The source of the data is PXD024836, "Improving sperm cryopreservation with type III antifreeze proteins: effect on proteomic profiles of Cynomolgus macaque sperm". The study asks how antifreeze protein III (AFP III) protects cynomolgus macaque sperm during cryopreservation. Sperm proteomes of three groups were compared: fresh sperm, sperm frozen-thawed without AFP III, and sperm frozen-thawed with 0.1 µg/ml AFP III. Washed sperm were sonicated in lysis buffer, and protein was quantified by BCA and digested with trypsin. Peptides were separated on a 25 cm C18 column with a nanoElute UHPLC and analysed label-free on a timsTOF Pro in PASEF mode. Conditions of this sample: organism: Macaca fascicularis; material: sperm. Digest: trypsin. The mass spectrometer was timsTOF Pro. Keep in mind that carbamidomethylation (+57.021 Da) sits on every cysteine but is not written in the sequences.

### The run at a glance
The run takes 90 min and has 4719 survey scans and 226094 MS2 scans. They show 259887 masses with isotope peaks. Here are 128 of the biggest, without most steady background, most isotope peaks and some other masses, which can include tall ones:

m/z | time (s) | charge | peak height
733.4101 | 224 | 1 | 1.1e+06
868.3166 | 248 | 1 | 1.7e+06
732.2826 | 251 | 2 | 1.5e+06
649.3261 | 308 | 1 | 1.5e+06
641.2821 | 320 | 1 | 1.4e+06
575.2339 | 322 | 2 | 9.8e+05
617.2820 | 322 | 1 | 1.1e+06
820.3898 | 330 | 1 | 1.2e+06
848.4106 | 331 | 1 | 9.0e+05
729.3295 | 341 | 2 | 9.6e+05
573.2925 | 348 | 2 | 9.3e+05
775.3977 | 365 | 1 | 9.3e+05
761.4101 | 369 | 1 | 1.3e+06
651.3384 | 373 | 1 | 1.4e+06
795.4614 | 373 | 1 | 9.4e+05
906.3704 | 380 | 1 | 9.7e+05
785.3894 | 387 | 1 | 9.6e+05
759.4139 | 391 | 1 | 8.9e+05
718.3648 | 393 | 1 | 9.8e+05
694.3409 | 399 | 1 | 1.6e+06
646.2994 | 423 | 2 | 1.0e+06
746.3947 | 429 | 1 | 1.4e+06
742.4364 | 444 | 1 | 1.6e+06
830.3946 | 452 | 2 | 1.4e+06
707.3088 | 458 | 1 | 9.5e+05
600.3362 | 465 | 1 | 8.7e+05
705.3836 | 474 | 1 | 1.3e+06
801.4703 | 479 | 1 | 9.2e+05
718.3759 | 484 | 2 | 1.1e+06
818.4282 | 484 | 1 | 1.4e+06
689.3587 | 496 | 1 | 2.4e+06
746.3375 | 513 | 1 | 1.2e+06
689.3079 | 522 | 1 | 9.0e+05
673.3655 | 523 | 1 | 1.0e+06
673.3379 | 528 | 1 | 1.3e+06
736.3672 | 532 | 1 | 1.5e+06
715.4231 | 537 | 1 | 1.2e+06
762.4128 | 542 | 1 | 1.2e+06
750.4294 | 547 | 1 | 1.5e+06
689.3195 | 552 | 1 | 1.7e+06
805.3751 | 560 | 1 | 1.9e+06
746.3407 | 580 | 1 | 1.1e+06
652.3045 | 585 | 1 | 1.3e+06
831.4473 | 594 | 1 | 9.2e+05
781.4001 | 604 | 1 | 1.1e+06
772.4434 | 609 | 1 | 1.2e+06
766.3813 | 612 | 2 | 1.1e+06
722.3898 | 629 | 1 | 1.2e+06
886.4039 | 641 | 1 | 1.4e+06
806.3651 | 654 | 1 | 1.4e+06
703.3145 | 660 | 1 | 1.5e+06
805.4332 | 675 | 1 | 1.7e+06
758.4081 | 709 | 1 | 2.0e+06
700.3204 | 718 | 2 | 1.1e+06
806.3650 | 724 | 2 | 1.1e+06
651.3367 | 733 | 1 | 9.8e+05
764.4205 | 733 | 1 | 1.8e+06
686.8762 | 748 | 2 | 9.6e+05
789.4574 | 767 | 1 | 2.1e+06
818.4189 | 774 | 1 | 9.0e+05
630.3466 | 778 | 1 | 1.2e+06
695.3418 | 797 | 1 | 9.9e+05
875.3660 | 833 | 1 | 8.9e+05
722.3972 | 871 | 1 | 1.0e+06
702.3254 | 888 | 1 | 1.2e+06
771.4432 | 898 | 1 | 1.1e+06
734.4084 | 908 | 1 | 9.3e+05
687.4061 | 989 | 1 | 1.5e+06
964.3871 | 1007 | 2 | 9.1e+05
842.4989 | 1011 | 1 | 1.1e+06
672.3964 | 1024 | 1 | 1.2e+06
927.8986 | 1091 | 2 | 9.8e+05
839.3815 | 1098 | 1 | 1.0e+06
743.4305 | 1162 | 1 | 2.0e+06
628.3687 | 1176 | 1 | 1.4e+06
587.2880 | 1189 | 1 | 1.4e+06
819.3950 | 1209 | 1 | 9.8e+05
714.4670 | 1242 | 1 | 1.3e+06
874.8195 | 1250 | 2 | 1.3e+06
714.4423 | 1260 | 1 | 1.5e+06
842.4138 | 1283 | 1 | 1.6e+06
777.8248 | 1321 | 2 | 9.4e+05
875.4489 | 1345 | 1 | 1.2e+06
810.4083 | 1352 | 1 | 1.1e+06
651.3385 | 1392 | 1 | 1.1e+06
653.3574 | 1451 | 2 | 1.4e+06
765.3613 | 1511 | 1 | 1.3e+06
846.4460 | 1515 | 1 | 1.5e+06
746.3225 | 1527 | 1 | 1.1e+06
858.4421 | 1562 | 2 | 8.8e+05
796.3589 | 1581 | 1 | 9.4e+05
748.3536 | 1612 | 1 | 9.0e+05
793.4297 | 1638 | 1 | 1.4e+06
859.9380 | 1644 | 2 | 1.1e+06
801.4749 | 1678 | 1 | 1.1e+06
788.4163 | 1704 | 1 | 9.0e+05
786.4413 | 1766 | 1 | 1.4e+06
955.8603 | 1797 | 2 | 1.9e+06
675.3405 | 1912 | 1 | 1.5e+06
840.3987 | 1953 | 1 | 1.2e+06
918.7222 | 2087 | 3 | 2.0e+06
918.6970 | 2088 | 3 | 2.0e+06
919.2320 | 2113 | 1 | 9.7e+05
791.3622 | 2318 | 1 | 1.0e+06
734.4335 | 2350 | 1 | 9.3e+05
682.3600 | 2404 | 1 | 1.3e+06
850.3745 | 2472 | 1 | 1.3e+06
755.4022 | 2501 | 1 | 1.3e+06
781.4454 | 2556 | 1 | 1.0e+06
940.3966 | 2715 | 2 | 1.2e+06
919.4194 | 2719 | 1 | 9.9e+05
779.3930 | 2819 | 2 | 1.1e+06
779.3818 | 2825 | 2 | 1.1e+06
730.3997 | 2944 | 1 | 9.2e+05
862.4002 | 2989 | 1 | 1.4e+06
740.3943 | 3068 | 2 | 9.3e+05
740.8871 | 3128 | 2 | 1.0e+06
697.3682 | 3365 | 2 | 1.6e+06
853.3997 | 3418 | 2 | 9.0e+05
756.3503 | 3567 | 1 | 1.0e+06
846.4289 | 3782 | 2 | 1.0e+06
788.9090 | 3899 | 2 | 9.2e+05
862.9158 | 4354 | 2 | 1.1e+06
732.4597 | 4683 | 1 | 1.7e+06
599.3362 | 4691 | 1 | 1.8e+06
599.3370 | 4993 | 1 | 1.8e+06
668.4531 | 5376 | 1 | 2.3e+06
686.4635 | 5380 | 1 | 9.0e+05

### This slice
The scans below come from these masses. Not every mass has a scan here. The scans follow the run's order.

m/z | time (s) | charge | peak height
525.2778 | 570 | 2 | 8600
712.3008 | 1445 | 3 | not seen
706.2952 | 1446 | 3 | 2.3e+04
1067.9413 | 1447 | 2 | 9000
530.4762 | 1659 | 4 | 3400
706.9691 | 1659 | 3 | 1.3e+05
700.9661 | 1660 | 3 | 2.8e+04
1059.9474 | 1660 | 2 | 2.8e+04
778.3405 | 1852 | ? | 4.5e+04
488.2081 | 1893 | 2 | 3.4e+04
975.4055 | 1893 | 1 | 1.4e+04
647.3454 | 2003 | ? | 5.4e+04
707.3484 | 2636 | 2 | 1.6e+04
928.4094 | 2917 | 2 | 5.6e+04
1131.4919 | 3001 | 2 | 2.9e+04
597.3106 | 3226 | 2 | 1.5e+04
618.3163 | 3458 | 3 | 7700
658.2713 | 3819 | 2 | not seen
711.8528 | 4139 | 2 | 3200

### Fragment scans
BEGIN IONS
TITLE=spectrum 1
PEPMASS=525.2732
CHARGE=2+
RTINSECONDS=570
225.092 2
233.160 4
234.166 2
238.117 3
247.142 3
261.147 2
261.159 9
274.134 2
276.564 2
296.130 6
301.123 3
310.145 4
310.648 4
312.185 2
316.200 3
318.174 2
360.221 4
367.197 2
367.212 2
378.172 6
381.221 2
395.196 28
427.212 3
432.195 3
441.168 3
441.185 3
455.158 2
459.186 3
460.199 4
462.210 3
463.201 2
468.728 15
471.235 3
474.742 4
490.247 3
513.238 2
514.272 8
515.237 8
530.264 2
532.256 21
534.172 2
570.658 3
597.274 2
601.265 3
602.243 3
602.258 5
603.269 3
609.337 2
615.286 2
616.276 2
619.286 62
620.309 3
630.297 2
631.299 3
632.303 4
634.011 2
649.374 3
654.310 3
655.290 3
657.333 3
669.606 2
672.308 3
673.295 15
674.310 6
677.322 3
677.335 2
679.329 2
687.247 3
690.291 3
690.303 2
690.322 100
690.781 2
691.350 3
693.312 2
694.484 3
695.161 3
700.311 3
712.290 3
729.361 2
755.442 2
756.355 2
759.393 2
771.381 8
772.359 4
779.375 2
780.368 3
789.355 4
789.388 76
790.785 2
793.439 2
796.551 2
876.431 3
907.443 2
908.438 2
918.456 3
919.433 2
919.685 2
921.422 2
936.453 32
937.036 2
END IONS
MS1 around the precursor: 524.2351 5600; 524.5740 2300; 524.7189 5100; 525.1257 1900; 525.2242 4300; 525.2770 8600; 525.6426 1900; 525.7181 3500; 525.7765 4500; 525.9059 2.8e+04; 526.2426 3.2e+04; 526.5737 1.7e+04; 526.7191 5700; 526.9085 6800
Suggested sequence: IFVASHYGR, probability 0.99
Ions assigned: 395.20 -> y3, 532.26 -> y4, 619.29 -> y5, 310.15 -> y5^2, 690.32 -> y6, 789.39 -> y7, 936.45 -> y8, 468.73 -> y8^2, 261.16 -> b2, 360.22 -> b3, 378.17 -> y3-NH3, 602.26 -> y5-NH3, 672.31 -> y6-H2O, 673.30 -> y6-NH3, 771.38 -> y7-H2O, 772.36 -> y7-NH3, 918.46 -> y8-H2O, 919.43 -> y8-NH3, 233.16 -> a2, 247.14 -> internal FV, 296.13 -> internal ASH, 301.12 -> internal HY, 318.17 -> internal FVA

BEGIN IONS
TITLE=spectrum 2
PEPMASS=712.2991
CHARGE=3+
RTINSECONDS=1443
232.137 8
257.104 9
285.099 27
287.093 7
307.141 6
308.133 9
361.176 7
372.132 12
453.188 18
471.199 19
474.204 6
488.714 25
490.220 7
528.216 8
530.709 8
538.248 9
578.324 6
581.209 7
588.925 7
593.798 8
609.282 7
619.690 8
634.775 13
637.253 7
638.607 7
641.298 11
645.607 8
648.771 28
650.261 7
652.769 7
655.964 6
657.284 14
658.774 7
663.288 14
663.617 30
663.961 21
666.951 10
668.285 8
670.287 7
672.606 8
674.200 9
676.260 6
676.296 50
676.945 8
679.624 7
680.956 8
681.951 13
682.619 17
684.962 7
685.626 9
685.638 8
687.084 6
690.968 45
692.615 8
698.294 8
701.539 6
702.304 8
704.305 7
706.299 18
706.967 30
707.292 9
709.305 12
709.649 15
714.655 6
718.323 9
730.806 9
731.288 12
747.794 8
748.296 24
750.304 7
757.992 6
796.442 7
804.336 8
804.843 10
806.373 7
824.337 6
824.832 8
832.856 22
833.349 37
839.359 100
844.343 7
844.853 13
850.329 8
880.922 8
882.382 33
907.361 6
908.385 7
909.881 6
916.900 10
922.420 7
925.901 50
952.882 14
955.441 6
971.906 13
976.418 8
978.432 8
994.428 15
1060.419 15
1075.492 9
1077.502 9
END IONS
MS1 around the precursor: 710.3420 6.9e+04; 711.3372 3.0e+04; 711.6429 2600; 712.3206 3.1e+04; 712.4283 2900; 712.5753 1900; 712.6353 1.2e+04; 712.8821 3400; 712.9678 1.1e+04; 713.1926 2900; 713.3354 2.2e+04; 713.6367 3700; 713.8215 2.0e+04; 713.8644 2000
Suggested sequence: M(ox)HSVGICGSDVHYWEEGR, probability 0.99
Ions assigned: 232.14 -> y2, 361.18 -> y3, 490.22 -> y4, 676.30 -> y5, 839.36 -> y6, 976.42 -> y7, 488.71 -> y7^2, 1075.49 -> y8, 538.25 -> y8^2, 747.79 -> y12^2, 804.34 -> y13^2, 832.86 -> y14^2, 882.38 -> y15^2, 925.90 -> y16^2, 994.43 -> y17^2, 663.29 -> y17^3, 285.10 -> b2, 372.13 -> b3, 471.20 -> b4, 528.22 -> b5, 641.30 -> b6, 1060.42 -> b10, 530.71 -> b10^2, 648.77 -> b12^2, 658.77 -> y11-H2O^2, 824.34 -> y14-NH3^2, 916.90 -> y16-H2O^2, 308.13 -> b3-CH4SO, 453.19 -> b4-H2O, 971.91 -> b17-H2O^2, 257.10 -> a2, 690.97 -> p-CH4SO^3, 706.30 -> p-H2O^3, 663.62 -> y17^3 M+1, 804.84 -> y13^2 M+1, 824.83 -> y14-NH3^2 M+1

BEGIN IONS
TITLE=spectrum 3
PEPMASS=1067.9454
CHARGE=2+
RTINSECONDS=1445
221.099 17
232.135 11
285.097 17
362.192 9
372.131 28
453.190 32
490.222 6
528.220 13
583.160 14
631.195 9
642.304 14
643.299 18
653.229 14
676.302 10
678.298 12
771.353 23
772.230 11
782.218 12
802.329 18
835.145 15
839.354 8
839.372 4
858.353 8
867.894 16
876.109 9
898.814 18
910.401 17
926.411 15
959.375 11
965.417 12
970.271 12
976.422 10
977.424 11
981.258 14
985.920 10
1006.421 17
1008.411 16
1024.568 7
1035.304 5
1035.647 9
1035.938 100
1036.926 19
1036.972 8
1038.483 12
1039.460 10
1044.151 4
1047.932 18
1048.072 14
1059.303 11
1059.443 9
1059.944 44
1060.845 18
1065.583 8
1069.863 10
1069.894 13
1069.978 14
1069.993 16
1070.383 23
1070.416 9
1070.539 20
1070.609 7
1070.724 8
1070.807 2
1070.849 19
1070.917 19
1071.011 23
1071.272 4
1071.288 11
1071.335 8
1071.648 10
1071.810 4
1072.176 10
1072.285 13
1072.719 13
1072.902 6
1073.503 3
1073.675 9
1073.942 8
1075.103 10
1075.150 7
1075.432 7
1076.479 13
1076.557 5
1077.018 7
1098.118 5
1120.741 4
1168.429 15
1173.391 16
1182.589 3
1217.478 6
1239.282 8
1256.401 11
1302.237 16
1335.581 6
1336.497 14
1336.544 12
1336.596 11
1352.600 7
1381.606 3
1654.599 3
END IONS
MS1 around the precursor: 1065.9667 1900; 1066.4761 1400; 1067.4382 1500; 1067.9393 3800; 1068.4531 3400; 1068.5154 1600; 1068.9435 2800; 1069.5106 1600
The same neutral mass as scan 2, in a different charge state and at about the same time. Recurring here: scan 2's b2, b3, b5, y4, y5 and y7.
Suggested sequence: M(ox)HSVGICGSDVHYWEEGR, probability 0.90
Ions assigned: 490.22 -> y4, 676.30 -> y5, 976.42 -> y7, 285.10 -> b2, 372.13 -> b3, 528.22 -> b5, 858.35 -> b8, 985.92 -> y17-NH3^2, 453.19 -> b4-H2O, 1059.44 -> p-NH3^2, 977.42 -> y7 M+1

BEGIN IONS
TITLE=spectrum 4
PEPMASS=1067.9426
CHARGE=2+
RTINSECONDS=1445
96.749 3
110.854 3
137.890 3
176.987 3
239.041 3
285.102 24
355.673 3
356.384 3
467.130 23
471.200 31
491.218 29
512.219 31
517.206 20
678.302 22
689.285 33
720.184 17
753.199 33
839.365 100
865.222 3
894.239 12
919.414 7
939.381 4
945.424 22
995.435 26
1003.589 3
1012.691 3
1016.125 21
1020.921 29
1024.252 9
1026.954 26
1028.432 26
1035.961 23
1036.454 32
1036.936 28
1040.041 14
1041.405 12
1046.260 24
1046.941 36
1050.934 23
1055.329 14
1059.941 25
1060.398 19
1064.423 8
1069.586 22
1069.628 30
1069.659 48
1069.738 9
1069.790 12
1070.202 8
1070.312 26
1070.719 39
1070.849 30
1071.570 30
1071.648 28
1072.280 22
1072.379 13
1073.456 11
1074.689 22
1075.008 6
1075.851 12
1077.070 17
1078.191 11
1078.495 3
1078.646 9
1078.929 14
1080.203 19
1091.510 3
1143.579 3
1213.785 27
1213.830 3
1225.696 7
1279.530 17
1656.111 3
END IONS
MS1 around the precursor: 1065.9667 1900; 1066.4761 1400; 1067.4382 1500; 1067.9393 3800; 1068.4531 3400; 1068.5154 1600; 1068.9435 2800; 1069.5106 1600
Same neutral mass as scan 2, in a different charge state and at about the same time. Recurring here: that scan's b2, b4, b10 and y6.
Suggested sequence: M(ox)HSVGICGSDVHYWEEGR, probability 0.60; or another sequence or form, probability 0.40
Ions assigned: 839.37 -> y6, 285.10 -> b2, 471.20 -> b4, 1060.40 -> b10, 1035.96 -> p-CH4SO^2, 1036.45 -> p-CH4SO^2 M+1

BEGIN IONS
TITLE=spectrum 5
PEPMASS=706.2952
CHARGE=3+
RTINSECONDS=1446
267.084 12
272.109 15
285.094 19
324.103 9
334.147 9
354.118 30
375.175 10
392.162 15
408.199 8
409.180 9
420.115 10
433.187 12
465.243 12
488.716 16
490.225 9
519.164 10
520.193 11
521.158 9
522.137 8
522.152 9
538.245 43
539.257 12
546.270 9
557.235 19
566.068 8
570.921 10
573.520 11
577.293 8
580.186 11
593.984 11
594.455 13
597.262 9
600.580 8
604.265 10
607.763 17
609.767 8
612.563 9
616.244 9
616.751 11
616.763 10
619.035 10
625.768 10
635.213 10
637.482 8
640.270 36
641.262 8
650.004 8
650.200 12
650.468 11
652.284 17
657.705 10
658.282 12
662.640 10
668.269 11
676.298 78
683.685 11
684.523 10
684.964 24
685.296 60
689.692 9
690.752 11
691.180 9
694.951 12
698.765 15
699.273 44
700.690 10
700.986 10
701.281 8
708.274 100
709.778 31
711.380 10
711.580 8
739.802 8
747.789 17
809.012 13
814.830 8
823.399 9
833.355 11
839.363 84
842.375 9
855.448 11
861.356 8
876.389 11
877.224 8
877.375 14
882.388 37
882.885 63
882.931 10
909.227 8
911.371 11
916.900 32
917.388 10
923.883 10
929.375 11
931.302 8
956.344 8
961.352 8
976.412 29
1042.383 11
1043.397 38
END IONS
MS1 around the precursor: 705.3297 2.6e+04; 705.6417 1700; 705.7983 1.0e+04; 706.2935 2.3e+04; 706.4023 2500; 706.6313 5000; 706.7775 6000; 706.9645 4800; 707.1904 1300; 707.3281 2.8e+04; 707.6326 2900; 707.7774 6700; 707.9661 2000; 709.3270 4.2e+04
Suggested sequence: M(ox)HS(-h2o)VGICGSDVHYWEEGR, probability 0.40; or another sequence or form, probability 0.60
Ions assigned: 490.23 -> y4, 676.30 -> y5, 839.36 -> y6, 976.41 -> y7, 488.72 -> y7^2, 538.25 -> y8^2, 747.79 -> y12^2, 882.39 -> y15^2, 916.90 -> y16^2, 285.09 -> b2, 354.12 -> b3, 392.16 -> b7^2, 1042.38 -> b10, 658.28 -> y5-H2O, 267.08 -> b2-H2O, 684.96 -> p-CH4SO^3, 420.12 -> internal CGSD, 616.24 -> internal HYWE, 882.89 -> y15^2 M+1

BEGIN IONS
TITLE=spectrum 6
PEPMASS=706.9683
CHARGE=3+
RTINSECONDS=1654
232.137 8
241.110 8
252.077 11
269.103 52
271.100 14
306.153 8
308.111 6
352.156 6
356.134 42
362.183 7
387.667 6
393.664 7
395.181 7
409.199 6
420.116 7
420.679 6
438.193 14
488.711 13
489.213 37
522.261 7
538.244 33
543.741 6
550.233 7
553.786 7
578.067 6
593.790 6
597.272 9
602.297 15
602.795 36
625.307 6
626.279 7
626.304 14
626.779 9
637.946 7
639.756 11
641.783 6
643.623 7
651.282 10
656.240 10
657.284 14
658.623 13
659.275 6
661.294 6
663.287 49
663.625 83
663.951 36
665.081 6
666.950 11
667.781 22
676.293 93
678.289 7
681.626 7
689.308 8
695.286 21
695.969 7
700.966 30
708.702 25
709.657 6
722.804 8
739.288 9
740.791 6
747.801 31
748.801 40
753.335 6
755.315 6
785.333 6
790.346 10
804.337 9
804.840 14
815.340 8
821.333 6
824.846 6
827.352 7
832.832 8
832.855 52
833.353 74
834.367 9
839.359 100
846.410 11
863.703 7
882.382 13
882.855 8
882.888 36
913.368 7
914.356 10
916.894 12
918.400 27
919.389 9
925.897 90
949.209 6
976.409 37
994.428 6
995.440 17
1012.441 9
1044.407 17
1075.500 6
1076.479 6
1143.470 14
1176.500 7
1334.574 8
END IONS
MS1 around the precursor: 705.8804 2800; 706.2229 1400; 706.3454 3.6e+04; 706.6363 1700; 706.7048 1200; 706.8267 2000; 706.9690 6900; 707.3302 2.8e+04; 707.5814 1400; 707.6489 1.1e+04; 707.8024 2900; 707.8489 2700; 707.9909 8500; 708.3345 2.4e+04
Relative to scan 2, the neutral mass is about 15.99 Da lighter. Shared peaks include that scan's y8^2, y12^2, y13^2, y14^2, y15^2, y16^2, y17^2 and y17^3. Moved by the same mass: scan 2's b2 to 269.10, b3 to 356.13, b6 to 625.31, b10 to 1044.41.
Suggested sequence: MHSVGICGSDVHYWEEGR, probability 0.99
Ions assigned: 232.14 -> y2, 676.29 -> y5, 839.36 -> y6, 976.41 -> y7, 488.71 -> y7^2, 538.24 -> y8^2, 1334.57 -> y11, 667.78 -> y11^2, 747.80 -> y12^2, 804.34 -> y13^2, 832.86 -> y14^2, 882.38 -> y15^2, 925.90 -> y16^2, 994.43 -> y17^2, 663.29 -> y17^3, 269.10 -> b2, 356.13 -> b3, 625.31 -> b6, 785.33 -> b7, 1044.41 -> b10, 1143.47 -> b11, 815.34 -> b14^2, 659.28 -> y5-NH3, 739.29 -> y12-NH3^2, 916.89 -> y16-H2O^2, 241.11 -> a2, 700.97 -> p-H2O^3, 352.16 -> internal DVH, 663.63 -> y17^3 M+1, 804.84 -> y13^2 M+1, 833.35 -> y14^2 M+1

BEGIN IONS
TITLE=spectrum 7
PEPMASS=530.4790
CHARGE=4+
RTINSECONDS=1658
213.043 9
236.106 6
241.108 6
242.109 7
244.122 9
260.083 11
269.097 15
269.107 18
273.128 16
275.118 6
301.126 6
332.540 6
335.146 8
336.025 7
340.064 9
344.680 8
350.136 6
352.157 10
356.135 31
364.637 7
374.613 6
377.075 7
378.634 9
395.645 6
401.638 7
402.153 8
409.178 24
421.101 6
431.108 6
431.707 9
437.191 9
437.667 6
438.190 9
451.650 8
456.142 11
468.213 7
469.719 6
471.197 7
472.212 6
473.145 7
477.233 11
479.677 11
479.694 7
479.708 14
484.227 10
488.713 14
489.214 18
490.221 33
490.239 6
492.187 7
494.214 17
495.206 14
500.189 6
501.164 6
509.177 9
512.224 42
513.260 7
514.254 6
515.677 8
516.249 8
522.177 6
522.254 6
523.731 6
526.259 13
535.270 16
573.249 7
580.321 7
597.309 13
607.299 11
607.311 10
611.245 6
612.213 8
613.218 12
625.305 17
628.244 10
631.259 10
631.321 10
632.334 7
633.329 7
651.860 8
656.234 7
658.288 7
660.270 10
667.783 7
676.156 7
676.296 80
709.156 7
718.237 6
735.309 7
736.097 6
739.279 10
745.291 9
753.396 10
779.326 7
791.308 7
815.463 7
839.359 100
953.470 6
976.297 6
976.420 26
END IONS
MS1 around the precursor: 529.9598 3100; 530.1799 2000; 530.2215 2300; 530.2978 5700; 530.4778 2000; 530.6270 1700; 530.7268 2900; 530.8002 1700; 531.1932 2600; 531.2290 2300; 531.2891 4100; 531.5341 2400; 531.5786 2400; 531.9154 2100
Same neutral mass as scan 6, at another charge and at about the same time. Shared peaks include that scan's b2, b3, b6, y5, y6, y7, y7^2 and y11^2.
Suggested sequence: MHSVGICGSDVHYWEEGR, probability 0.99
Ions assigned: 490.22 -> y4, 676.30 -> y5, 839.36 -> y6, 976.42 -> y7, 488.71 -> y7^2, 667.78 -> y11^2, 269.11 -> b2, 356.14 -> b3, 512.22 -> b5, 625.31 -> b6, 472.21 -> y4-H2O, 658.29 -> y5-H2O, 479.71 -> y7-H2O^2, 739.28 -> y12-NH3^2, 437.19 -> b4-H2O, 494.21 -> b5-H2O, 607.30 -> b6-H2O, 241.11 -> a2, 484.23 -> a5, 597.31 -> a6, 260.08 -> internal GSD, 352.16 -> internal DVH

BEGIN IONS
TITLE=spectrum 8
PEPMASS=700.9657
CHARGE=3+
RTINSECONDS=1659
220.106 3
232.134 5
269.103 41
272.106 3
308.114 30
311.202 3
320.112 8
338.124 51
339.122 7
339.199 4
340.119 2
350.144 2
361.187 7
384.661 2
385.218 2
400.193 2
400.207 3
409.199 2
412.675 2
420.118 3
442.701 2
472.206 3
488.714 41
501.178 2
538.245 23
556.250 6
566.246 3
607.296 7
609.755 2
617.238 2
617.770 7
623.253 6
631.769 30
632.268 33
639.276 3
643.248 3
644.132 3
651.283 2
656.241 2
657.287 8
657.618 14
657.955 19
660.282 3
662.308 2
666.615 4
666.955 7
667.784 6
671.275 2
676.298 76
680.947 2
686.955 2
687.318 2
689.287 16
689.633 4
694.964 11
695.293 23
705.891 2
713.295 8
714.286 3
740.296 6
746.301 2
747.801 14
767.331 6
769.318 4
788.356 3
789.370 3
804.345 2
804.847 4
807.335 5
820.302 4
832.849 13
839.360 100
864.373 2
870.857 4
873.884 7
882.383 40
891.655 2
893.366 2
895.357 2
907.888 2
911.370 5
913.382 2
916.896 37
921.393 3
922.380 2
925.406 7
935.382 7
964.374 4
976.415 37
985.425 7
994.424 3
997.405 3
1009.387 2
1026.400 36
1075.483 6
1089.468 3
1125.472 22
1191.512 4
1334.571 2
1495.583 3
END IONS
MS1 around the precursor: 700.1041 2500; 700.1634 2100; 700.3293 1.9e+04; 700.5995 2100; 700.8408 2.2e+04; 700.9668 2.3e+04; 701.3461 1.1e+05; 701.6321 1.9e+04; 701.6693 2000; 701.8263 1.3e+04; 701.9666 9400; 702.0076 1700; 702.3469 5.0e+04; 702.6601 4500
Against scan 6, the neutral mass is about 18.01 Da lighter. The peaks in common include scan 6's y7^2, y8^2, y11, y11^2, y12^2, y13^2, y14^2 and y15^2. Moved by the same mass: that scan's b3 to 338.12, b6 to 607.30, b7 to 767.33, b10 to 1026.40, b11 to 1125.47.
Suggested sequence: MHS(-h2o)VGICGSDVHYWEEGR, probability 0.90
Ions assigned: 232.13 -> y2, 676.30 -> y5, 839.36 -> y6, 976.42 -> y7, 488.71 -> y7^2, 1075.48 -> y8, 538.25 -> y8^2, 639.28 -> y10^2, 1334.57 -> y11, 667.78 -> y11^2, 747.80 -> y12^2, 804.35 -> y13^2, 832.85 -> y14^2, 882.38 -> y15^2, 916.90 -> y16^2, 985.43 -> y17^2, 657.29 -> y17^3, 269.10 -> b2, 338.12 -> b3, 607.30 -> b6, 767.33 -> b7, 412.68 -> b8^2, 911.37 -> b9, 1026.40 -> b10, 1125.47 -> b11, 631.77 -> b12^2, 713.30 -> b13^2, 870.86 -> b15^2, 935.38 -> b16^2, 472.21 -> y4-H2O, 873.88 -> y15-NH3^2, 907.89 -> y16-H2O^2, 320.11 -> b3-H2O, 893.37 -> b9-H2O, 694.96 -> p-H2O^3, 695.29 -> p-NH3^3, 339.20 -> internal S(-h2o)VGI, 350.14 -> internal YW, 400.19 -> internal VHY, 420.12 -> internal CGSD, 632.27 -> b12^2 M+1, 657.62 -> y17^3 M+1, 657.96 -> y17^3 M+2, 804.85 -> y13^2 M+1

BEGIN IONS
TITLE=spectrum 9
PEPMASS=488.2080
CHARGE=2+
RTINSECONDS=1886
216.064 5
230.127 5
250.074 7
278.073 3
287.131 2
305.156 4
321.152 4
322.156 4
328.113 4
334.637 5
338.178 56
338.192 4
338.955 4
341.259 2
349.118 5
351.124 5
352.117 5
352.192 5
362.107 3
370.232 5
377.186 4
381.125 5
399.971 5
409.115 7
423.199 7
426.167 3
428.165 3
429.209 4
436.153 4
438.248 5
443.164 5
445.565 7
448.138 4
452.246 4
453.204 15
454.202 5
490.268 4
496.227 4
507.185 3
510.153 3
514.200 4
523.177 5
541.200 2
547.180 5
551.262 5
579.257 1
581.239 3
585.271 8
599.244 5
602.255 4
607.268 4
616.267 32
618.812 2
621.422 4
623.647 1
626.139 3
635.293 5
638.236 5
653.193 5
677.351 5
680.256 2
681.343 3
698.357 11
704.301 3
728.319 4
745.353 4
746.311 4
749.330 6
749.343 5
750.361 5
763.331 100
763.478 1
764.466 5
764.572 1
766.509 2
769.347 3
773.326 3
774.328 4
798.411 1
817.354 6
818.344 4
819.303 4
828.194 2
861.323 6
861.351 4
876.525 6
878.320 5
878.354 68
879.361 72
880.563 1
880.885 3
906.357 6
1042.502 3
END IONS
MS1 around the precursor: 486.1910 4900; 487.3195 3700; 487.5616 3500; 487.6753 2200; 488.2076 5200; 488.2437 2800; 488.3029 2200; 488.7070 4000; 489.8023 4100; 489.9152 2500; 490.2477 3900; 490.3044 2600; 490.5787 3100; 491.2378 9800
Suggested sequence: PDFYDYR, probability 0.99
Ions assigned: 338.18 -> y2, 453.20 -> y3, 616.27 -> y4, 763.33 -> y5, 878.35 -> y6, 638.24 -> b5, 321.15 -> y2-NH3, 599.24 -> y4-NH3, 746.31 -> y5-NH3, 861.32 -> y6-NH3, 879.36 -> y6 M+1

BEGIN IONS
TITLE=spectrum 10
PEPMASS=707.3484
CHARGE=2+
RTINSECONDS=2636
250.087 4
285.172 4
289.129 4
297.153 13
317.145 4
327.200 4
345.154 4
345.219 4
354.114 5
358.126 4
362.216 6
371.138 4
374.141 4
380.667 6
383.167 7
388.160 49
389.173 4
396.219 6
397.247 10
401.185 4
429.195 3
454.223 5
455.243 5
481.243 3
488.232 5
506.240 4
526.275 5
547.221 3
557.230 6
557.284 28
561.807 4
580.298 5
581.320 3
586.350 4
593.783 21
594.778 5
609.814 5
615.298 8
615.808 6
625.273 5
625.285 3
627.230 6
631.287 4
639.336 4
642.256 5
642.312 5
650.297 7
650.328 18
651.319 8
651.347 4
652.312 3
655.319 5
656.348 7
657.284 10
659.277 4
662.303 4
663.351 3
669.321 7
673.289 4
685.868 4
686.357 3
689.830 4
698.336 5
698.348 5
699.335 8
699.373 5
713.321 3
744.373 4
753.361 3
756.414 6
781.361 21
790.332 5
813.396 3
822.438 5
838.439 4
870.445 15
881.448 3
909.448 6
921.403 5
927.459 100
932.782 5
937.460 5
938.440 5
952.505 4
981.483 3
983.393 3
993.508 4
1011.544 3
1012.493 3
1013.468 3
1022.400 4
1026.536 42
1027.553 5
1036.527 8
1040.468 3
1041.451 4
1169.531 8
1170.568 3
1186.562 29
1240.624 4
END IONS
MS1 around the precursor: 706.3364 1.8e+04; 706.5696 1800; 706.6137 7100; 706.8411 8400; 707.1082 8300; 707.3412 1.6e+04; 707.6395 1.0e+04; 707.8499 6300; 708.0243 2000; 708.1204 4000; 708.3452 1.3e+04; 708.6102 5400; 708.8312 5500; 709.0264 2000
Suggested sequence: NLCVGDVVCLHK, probability 0.99
Ions assigned: 397.25 -> y3, 557.28 -> y4, 656.35 -> y5, 870.45 -> y7, 927.46 -> y8, 1026.54 -> y9, 1186.56 -> y10, 593.78 -> y10^2, 650.33 -> y11^2, 388.16 -> b3, 659.28 -> b6, 909.45 -> y8-H2O, 1169.53 -> y10-NH3, 371.14 -> b3-NH3, 642.26 -> b6-NH3, 625.29 -> b11-H2O^2, 631.29 -> a6, 698.35 -> p-H2O^2

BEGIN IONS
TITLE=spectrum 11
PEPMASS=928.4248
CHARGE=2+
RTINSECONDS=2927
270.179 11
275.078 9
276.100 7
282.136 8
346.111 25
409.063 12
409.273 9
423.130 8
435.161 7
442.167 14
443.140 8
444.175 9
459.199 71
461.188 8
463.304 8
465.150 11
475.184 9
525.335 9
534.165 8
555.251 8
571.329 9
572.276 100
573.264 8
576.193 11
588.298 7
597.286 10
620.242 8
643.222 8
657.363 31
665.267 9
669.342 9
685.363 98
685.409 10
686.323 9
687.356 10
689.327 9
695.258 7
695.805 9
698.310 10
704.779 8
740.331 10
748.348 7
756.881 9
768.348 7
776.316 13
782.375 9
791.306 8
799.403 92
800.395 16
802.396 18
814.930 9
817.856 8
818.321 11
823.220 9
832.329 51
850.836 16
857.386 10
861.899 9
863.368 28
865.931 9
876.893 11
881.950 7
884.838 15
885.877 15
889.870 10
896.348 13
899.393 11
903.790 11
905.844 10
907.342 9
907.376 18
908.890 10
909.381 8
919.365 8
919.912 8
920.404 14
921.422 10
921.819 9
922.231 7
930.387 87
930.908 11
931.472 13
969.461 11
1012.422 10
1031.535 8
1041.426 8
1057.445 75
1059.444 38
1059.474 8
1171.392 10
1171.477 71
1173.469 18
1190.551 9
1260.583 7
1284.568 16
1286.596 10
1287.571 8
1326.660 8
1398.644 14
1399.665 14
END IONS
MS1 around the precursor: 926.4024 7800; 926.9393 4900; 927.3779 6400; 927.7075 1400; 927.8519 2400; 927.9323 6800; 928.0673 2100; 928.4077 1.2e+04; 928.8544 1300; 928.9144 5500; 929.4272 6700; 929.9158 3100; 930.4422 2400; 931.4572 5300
Suggested sequence: NCAILINPQGPFSQCH, probability 0.90
Ions assigned: 832.33 -> y7, 1057.45 -> y9, 1171.48 -> y10, 1284.57 -> y11, 275.08 -> b2, 346.11 -> b3, 459.20 -> b4, 572.28 -> b5, 685.36 -> b6, 799.40 -> b7, 442.17 -> b4-NH3, 555.25 -> b5-NH3, 782.38 -> b7-NH3, 657.36 -> a6, 919.91 -> p-NH3^2, 620.24 -> internal PFSQC

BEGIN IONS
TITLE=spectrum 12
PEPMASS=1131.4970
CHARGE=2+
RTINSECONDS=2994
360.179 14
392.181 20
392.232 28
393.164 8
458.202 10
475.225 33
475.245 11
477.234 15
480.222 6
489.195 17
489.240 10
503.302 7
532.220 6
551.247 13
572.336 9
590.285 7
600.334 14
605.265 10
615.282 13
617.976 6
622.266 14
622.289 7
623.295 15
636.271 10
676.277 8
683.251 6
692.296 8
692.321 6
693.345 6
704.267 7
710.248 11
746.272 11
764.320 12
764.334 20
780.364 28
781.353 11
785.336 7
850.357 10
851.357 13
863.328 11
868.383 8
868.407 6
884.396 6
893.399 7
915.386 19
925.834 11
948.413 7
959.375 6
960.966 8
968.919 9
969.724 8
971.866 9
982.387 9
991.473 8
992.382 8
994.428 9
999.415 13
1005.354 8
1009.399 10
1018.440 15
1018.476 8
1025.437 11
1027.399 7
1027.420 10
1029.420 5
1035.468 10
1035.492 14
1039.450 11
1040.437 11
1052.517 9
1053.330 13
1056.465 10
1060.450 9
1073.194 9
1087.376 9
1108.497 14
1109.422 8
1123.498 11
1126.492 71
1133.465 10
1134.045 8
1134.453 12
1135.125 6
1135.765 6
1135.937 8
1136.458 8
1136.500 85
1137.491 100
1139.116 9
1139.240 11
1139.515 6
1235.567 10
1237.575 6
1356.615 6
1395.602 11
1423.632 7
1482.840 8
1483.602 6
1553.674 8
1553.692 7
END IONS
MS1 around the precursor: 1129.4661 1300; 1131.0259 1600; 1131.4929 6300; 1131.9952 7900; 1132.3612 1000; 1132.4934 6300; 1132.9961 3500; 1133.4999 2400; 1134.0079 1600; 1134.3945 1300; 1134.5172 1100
Suggested sequence: AAANFFSASCVPCADQSSFPK, probability 0.99
Ions assigned: 693.35 -> y6, 1039.45 -> y9, 1136.50 -> y10, 1235.57 -> y11, 1395.60 -> y12, 1553.67 -> y14, 1060.45 -> y19^2, 475.23 -> b5, 622.29 -> b6, 780.36 -> b8, 1027.42 -> b10, 1126.49 -> b11, 458.20 -> b5-NH3, 605.27 -> b6-NH3, 692.30 -> b7-NH3, 850.36 -> b9-NH3, 1009.40 -> b10-H2O, 1108.50 -> b11-H2O, 480.22 -> internal ANFF

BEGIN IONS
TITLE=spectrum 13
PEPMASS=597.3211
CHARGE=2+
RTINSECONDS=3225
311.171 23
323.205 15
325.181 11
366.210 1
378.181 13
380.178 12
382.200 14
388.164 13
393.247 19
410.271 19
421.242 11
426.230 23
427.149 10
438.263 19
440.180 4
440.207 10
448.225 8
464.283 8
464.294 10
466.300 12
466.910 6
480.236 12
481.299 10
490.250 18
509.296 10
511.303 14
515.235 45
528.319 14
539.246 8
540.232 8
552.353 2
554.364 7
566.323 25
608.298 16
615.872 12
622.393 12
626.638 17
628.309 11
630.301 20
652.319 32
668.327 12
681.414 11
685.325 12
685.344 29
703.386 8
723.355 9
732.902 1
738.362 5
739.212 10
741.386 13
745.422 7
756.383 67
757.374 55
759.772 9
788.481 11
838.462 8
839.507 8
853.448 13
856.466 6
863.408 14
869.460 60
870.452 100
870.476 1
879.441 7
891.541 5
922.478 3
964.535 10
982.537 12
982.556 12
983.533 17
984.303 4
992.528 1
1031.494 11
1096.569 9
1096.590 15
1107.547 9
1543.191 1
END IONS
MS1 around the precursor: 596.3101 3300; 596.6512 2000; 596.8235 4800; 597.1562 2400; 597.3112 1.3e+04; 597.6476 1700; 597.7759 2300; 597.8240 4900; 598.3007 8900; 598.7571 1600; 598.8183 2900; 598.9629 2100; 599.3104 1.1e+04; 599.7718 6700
Suggested sequence: PNLLAGIHCAK, probability 0.99
Ions assigned: 378.18 -> y3, 515.24 -> y4, 685.34 -> y6, 756.38 -> y7, 869.46 -> y8, 982.56 -> y9, 1096.59 -> y10, 325.18 -> b3, 438.26 -> b4, 566.32 -> b6, 668.33 -> y6-NH3, 421.24 -> b4-NH3, 480.24 -> b9-NH3^2, 410.27 -> a4

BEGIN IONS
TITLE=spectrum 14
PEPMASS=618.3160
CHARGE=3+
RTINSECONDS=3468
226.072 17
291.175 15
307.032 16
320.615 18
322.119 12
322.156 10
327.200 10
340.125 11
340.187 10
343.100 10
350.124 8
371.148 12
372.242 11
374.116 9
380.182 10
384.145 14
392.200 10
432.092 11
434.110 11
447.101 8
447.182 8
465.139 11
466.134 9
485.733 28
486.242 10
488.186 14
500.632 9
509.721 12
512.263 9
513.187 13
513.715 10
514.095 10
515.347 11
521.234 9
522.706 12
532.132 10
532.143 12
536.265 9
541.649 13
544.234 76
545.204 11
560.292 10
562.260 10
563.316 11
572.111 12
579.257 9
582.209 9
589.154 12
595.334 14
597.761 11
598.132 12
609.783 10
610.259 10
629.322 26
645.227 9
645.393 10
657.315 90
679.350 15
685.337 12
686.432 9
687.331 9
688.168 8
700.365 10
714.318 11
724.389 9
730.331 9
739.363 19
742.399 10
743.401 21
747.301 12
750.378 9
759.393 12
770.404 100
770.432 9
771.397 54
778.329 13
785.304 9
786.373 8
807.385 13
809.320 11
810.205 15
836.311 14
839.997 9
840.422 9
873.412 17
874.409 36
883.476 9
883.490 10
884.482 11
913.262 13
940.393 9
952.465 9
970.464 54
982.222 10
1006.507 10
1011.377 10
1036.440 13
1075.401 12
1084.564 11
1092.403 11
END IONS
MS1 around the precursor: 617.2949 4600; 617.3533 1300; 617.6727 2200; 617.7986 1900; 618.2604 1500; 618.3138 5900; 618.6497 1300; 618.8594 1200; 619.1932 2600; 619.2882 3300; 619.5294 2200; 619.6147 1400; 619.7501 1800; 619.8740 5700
Suggested sequence: PPGEYIIIPSTFEPHR, probability 0.85; or another sequence or form, probability 0.15
Ions assigned: 685.34 -> y5, 786.37 -> y6, 873.41 -> y7, 970.46 -> y8, 485.73 -> y8^2, 544.23 -> b5, 657.32 -> b6, 770.40 -> b7, 883.49 -> b8, 392.20 -> y3-NH3, 521.23 -> y4-NH3, 952.47 -> y8-H2O, 629.32 -> a6, 447.18 -> internal PGEY

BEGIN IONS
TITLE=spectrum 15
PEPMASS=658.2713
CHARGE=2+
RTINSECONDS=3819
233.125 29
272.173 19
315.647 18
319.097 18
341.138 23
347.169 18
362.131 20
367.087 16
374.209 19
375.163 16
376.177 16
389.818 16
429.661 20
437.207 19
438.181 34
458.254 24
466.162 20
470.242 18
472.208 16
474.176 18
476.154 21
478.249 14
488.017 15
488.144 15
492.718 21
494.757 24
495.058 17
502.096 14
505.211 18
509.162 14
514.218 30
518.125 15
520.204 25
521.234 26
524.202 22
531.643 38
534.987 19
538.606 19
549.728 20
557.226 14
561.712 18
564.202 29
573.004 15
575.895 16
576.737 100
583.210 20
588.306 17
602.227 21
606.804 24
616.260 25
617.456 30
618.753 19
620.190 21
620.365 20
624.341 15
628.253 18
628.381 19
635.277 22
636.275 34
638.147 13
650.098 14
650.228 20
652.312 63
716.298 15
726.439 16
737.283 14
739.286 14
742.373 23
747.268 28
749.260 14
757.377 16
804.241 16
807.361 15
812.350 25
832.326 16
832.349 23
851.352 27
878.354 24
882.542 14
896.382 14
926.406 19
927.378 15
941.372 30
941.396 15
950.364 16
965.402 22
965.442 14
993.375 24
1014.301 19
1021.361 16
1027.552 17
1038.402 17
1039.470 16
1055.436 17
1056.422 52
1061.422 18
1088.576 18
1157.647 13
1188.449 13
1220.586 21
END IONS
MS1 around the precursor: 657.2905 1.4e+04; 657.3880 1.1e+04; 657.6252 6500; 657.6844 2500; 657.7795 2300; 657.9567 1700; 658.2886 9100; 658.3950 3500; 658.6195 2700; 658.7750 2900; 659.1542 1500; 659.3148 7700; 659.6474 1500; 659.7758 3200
Suggested sequence: YPNECTLCMK, probability 0.99
Ions assigned: 438.18 -> y3, 652.31 -> y5, 812.35 -> y6, 941.40 -> y7, 1055.44 -> y8, 576.74 -> y9^2, 375.16 -> b3, 1038.40 -> b8, 635.28 -> y5-NH3, 747.27 -> b6-H2O, 1021.36 -> b8-NH3, 233.13 -> a2, 347.17 -> a3

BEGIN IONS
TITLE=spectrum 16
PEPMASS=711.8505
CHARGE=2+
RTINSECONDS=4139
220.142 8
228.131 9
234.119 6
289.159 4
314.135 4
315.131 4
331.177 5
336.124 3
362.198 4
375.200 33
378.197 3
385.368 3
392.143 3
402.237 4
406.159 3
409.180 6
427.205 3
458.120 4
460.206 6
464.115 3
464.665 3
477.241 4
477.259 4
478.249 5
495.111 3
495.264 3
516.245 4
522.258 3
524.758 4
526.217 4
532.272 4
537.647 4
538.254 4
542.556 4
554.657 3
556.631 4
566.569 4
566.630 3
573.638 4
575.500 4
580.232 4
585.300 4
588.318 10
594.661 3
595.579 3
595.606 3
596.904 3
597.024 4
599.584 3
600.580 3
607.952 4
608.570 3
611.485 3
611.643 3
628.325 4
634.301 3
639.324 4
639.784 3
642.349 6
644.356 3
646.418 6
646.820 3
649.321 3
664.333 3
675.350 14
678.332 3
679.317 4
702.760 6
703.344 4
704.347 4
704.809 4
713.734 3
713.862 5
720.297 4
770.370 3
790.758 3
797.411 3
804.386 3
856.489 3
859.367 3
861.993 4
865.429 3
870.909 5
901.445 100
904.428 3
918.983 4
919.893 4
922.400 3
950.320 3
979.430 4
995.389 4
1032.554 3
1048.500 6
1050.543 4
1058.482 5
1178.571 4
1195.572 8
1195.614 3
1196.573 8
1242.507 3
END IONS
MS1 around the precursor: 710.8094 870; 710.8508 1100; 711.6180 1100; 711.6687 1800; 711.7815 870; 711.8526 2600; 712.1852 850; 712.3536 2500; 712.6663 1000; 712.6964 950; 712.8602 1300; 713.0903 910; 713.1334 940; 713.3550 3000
Suggested sequence: INFFPESWLNR, probability 0.99
Ions assigned: 289.16 -> y2, 402.24 -> y3, 588.32 -> y4, 675.35 -> y5, 804.39 -> y6, 901.45 -> y7, 1048.50 -> y8, 524.76 -> y8^2, 1195.57 -> y9, 228.13 -> b2, 375.20 -> b3, 522.26 -> b4, 516.25 -> y8-NH3^2, 703.34 -> p-NH3^2, 409.18 -> internal NFF, 1196.57 -> y9 M+1

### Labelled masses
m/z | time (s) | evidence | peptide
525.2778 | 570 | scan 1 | IFVASHYGR
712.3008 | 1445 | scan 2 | M(ox)HSVGICGSDVHYWEEGR
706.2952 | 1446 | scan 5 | M(ox)HS(-h2o)VGICGSDVHYWEEGR (only a guess)
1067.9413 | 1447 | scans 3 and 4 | M(ox)HSVGICGSDVHYWEEGR
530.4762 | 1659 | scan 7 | MHSVGICGSDVHYWEEGR
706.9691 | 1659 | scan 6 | MHSVGICGSDVHYWEEGR
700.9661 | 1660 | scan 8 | MHS(-h2o)VGICGSDVHYWEEGR
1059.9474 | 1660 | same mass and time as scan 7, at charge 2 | MHSVGICGSDVHYWEEGR
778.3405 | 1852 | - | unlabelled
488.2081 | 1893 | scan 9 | PDFYDYR
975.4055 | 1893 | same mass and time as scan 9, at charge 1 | PDFYDYR
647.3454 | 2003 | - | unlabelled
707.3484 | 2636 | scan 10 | NLCVGDVVCLHK
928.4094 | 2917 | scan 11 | NCAILINPQGPFSQCH
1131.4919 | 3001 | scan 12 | AAANFFSASCVPCADQSSFPK
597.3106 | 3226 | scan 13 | PNLLAGIHCAK
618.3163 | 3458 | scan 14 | PPGEYIIIPSTFEPHR
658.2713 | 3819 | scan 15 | YPNECTLCMK
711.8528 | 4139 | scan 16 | INFFPESWLNR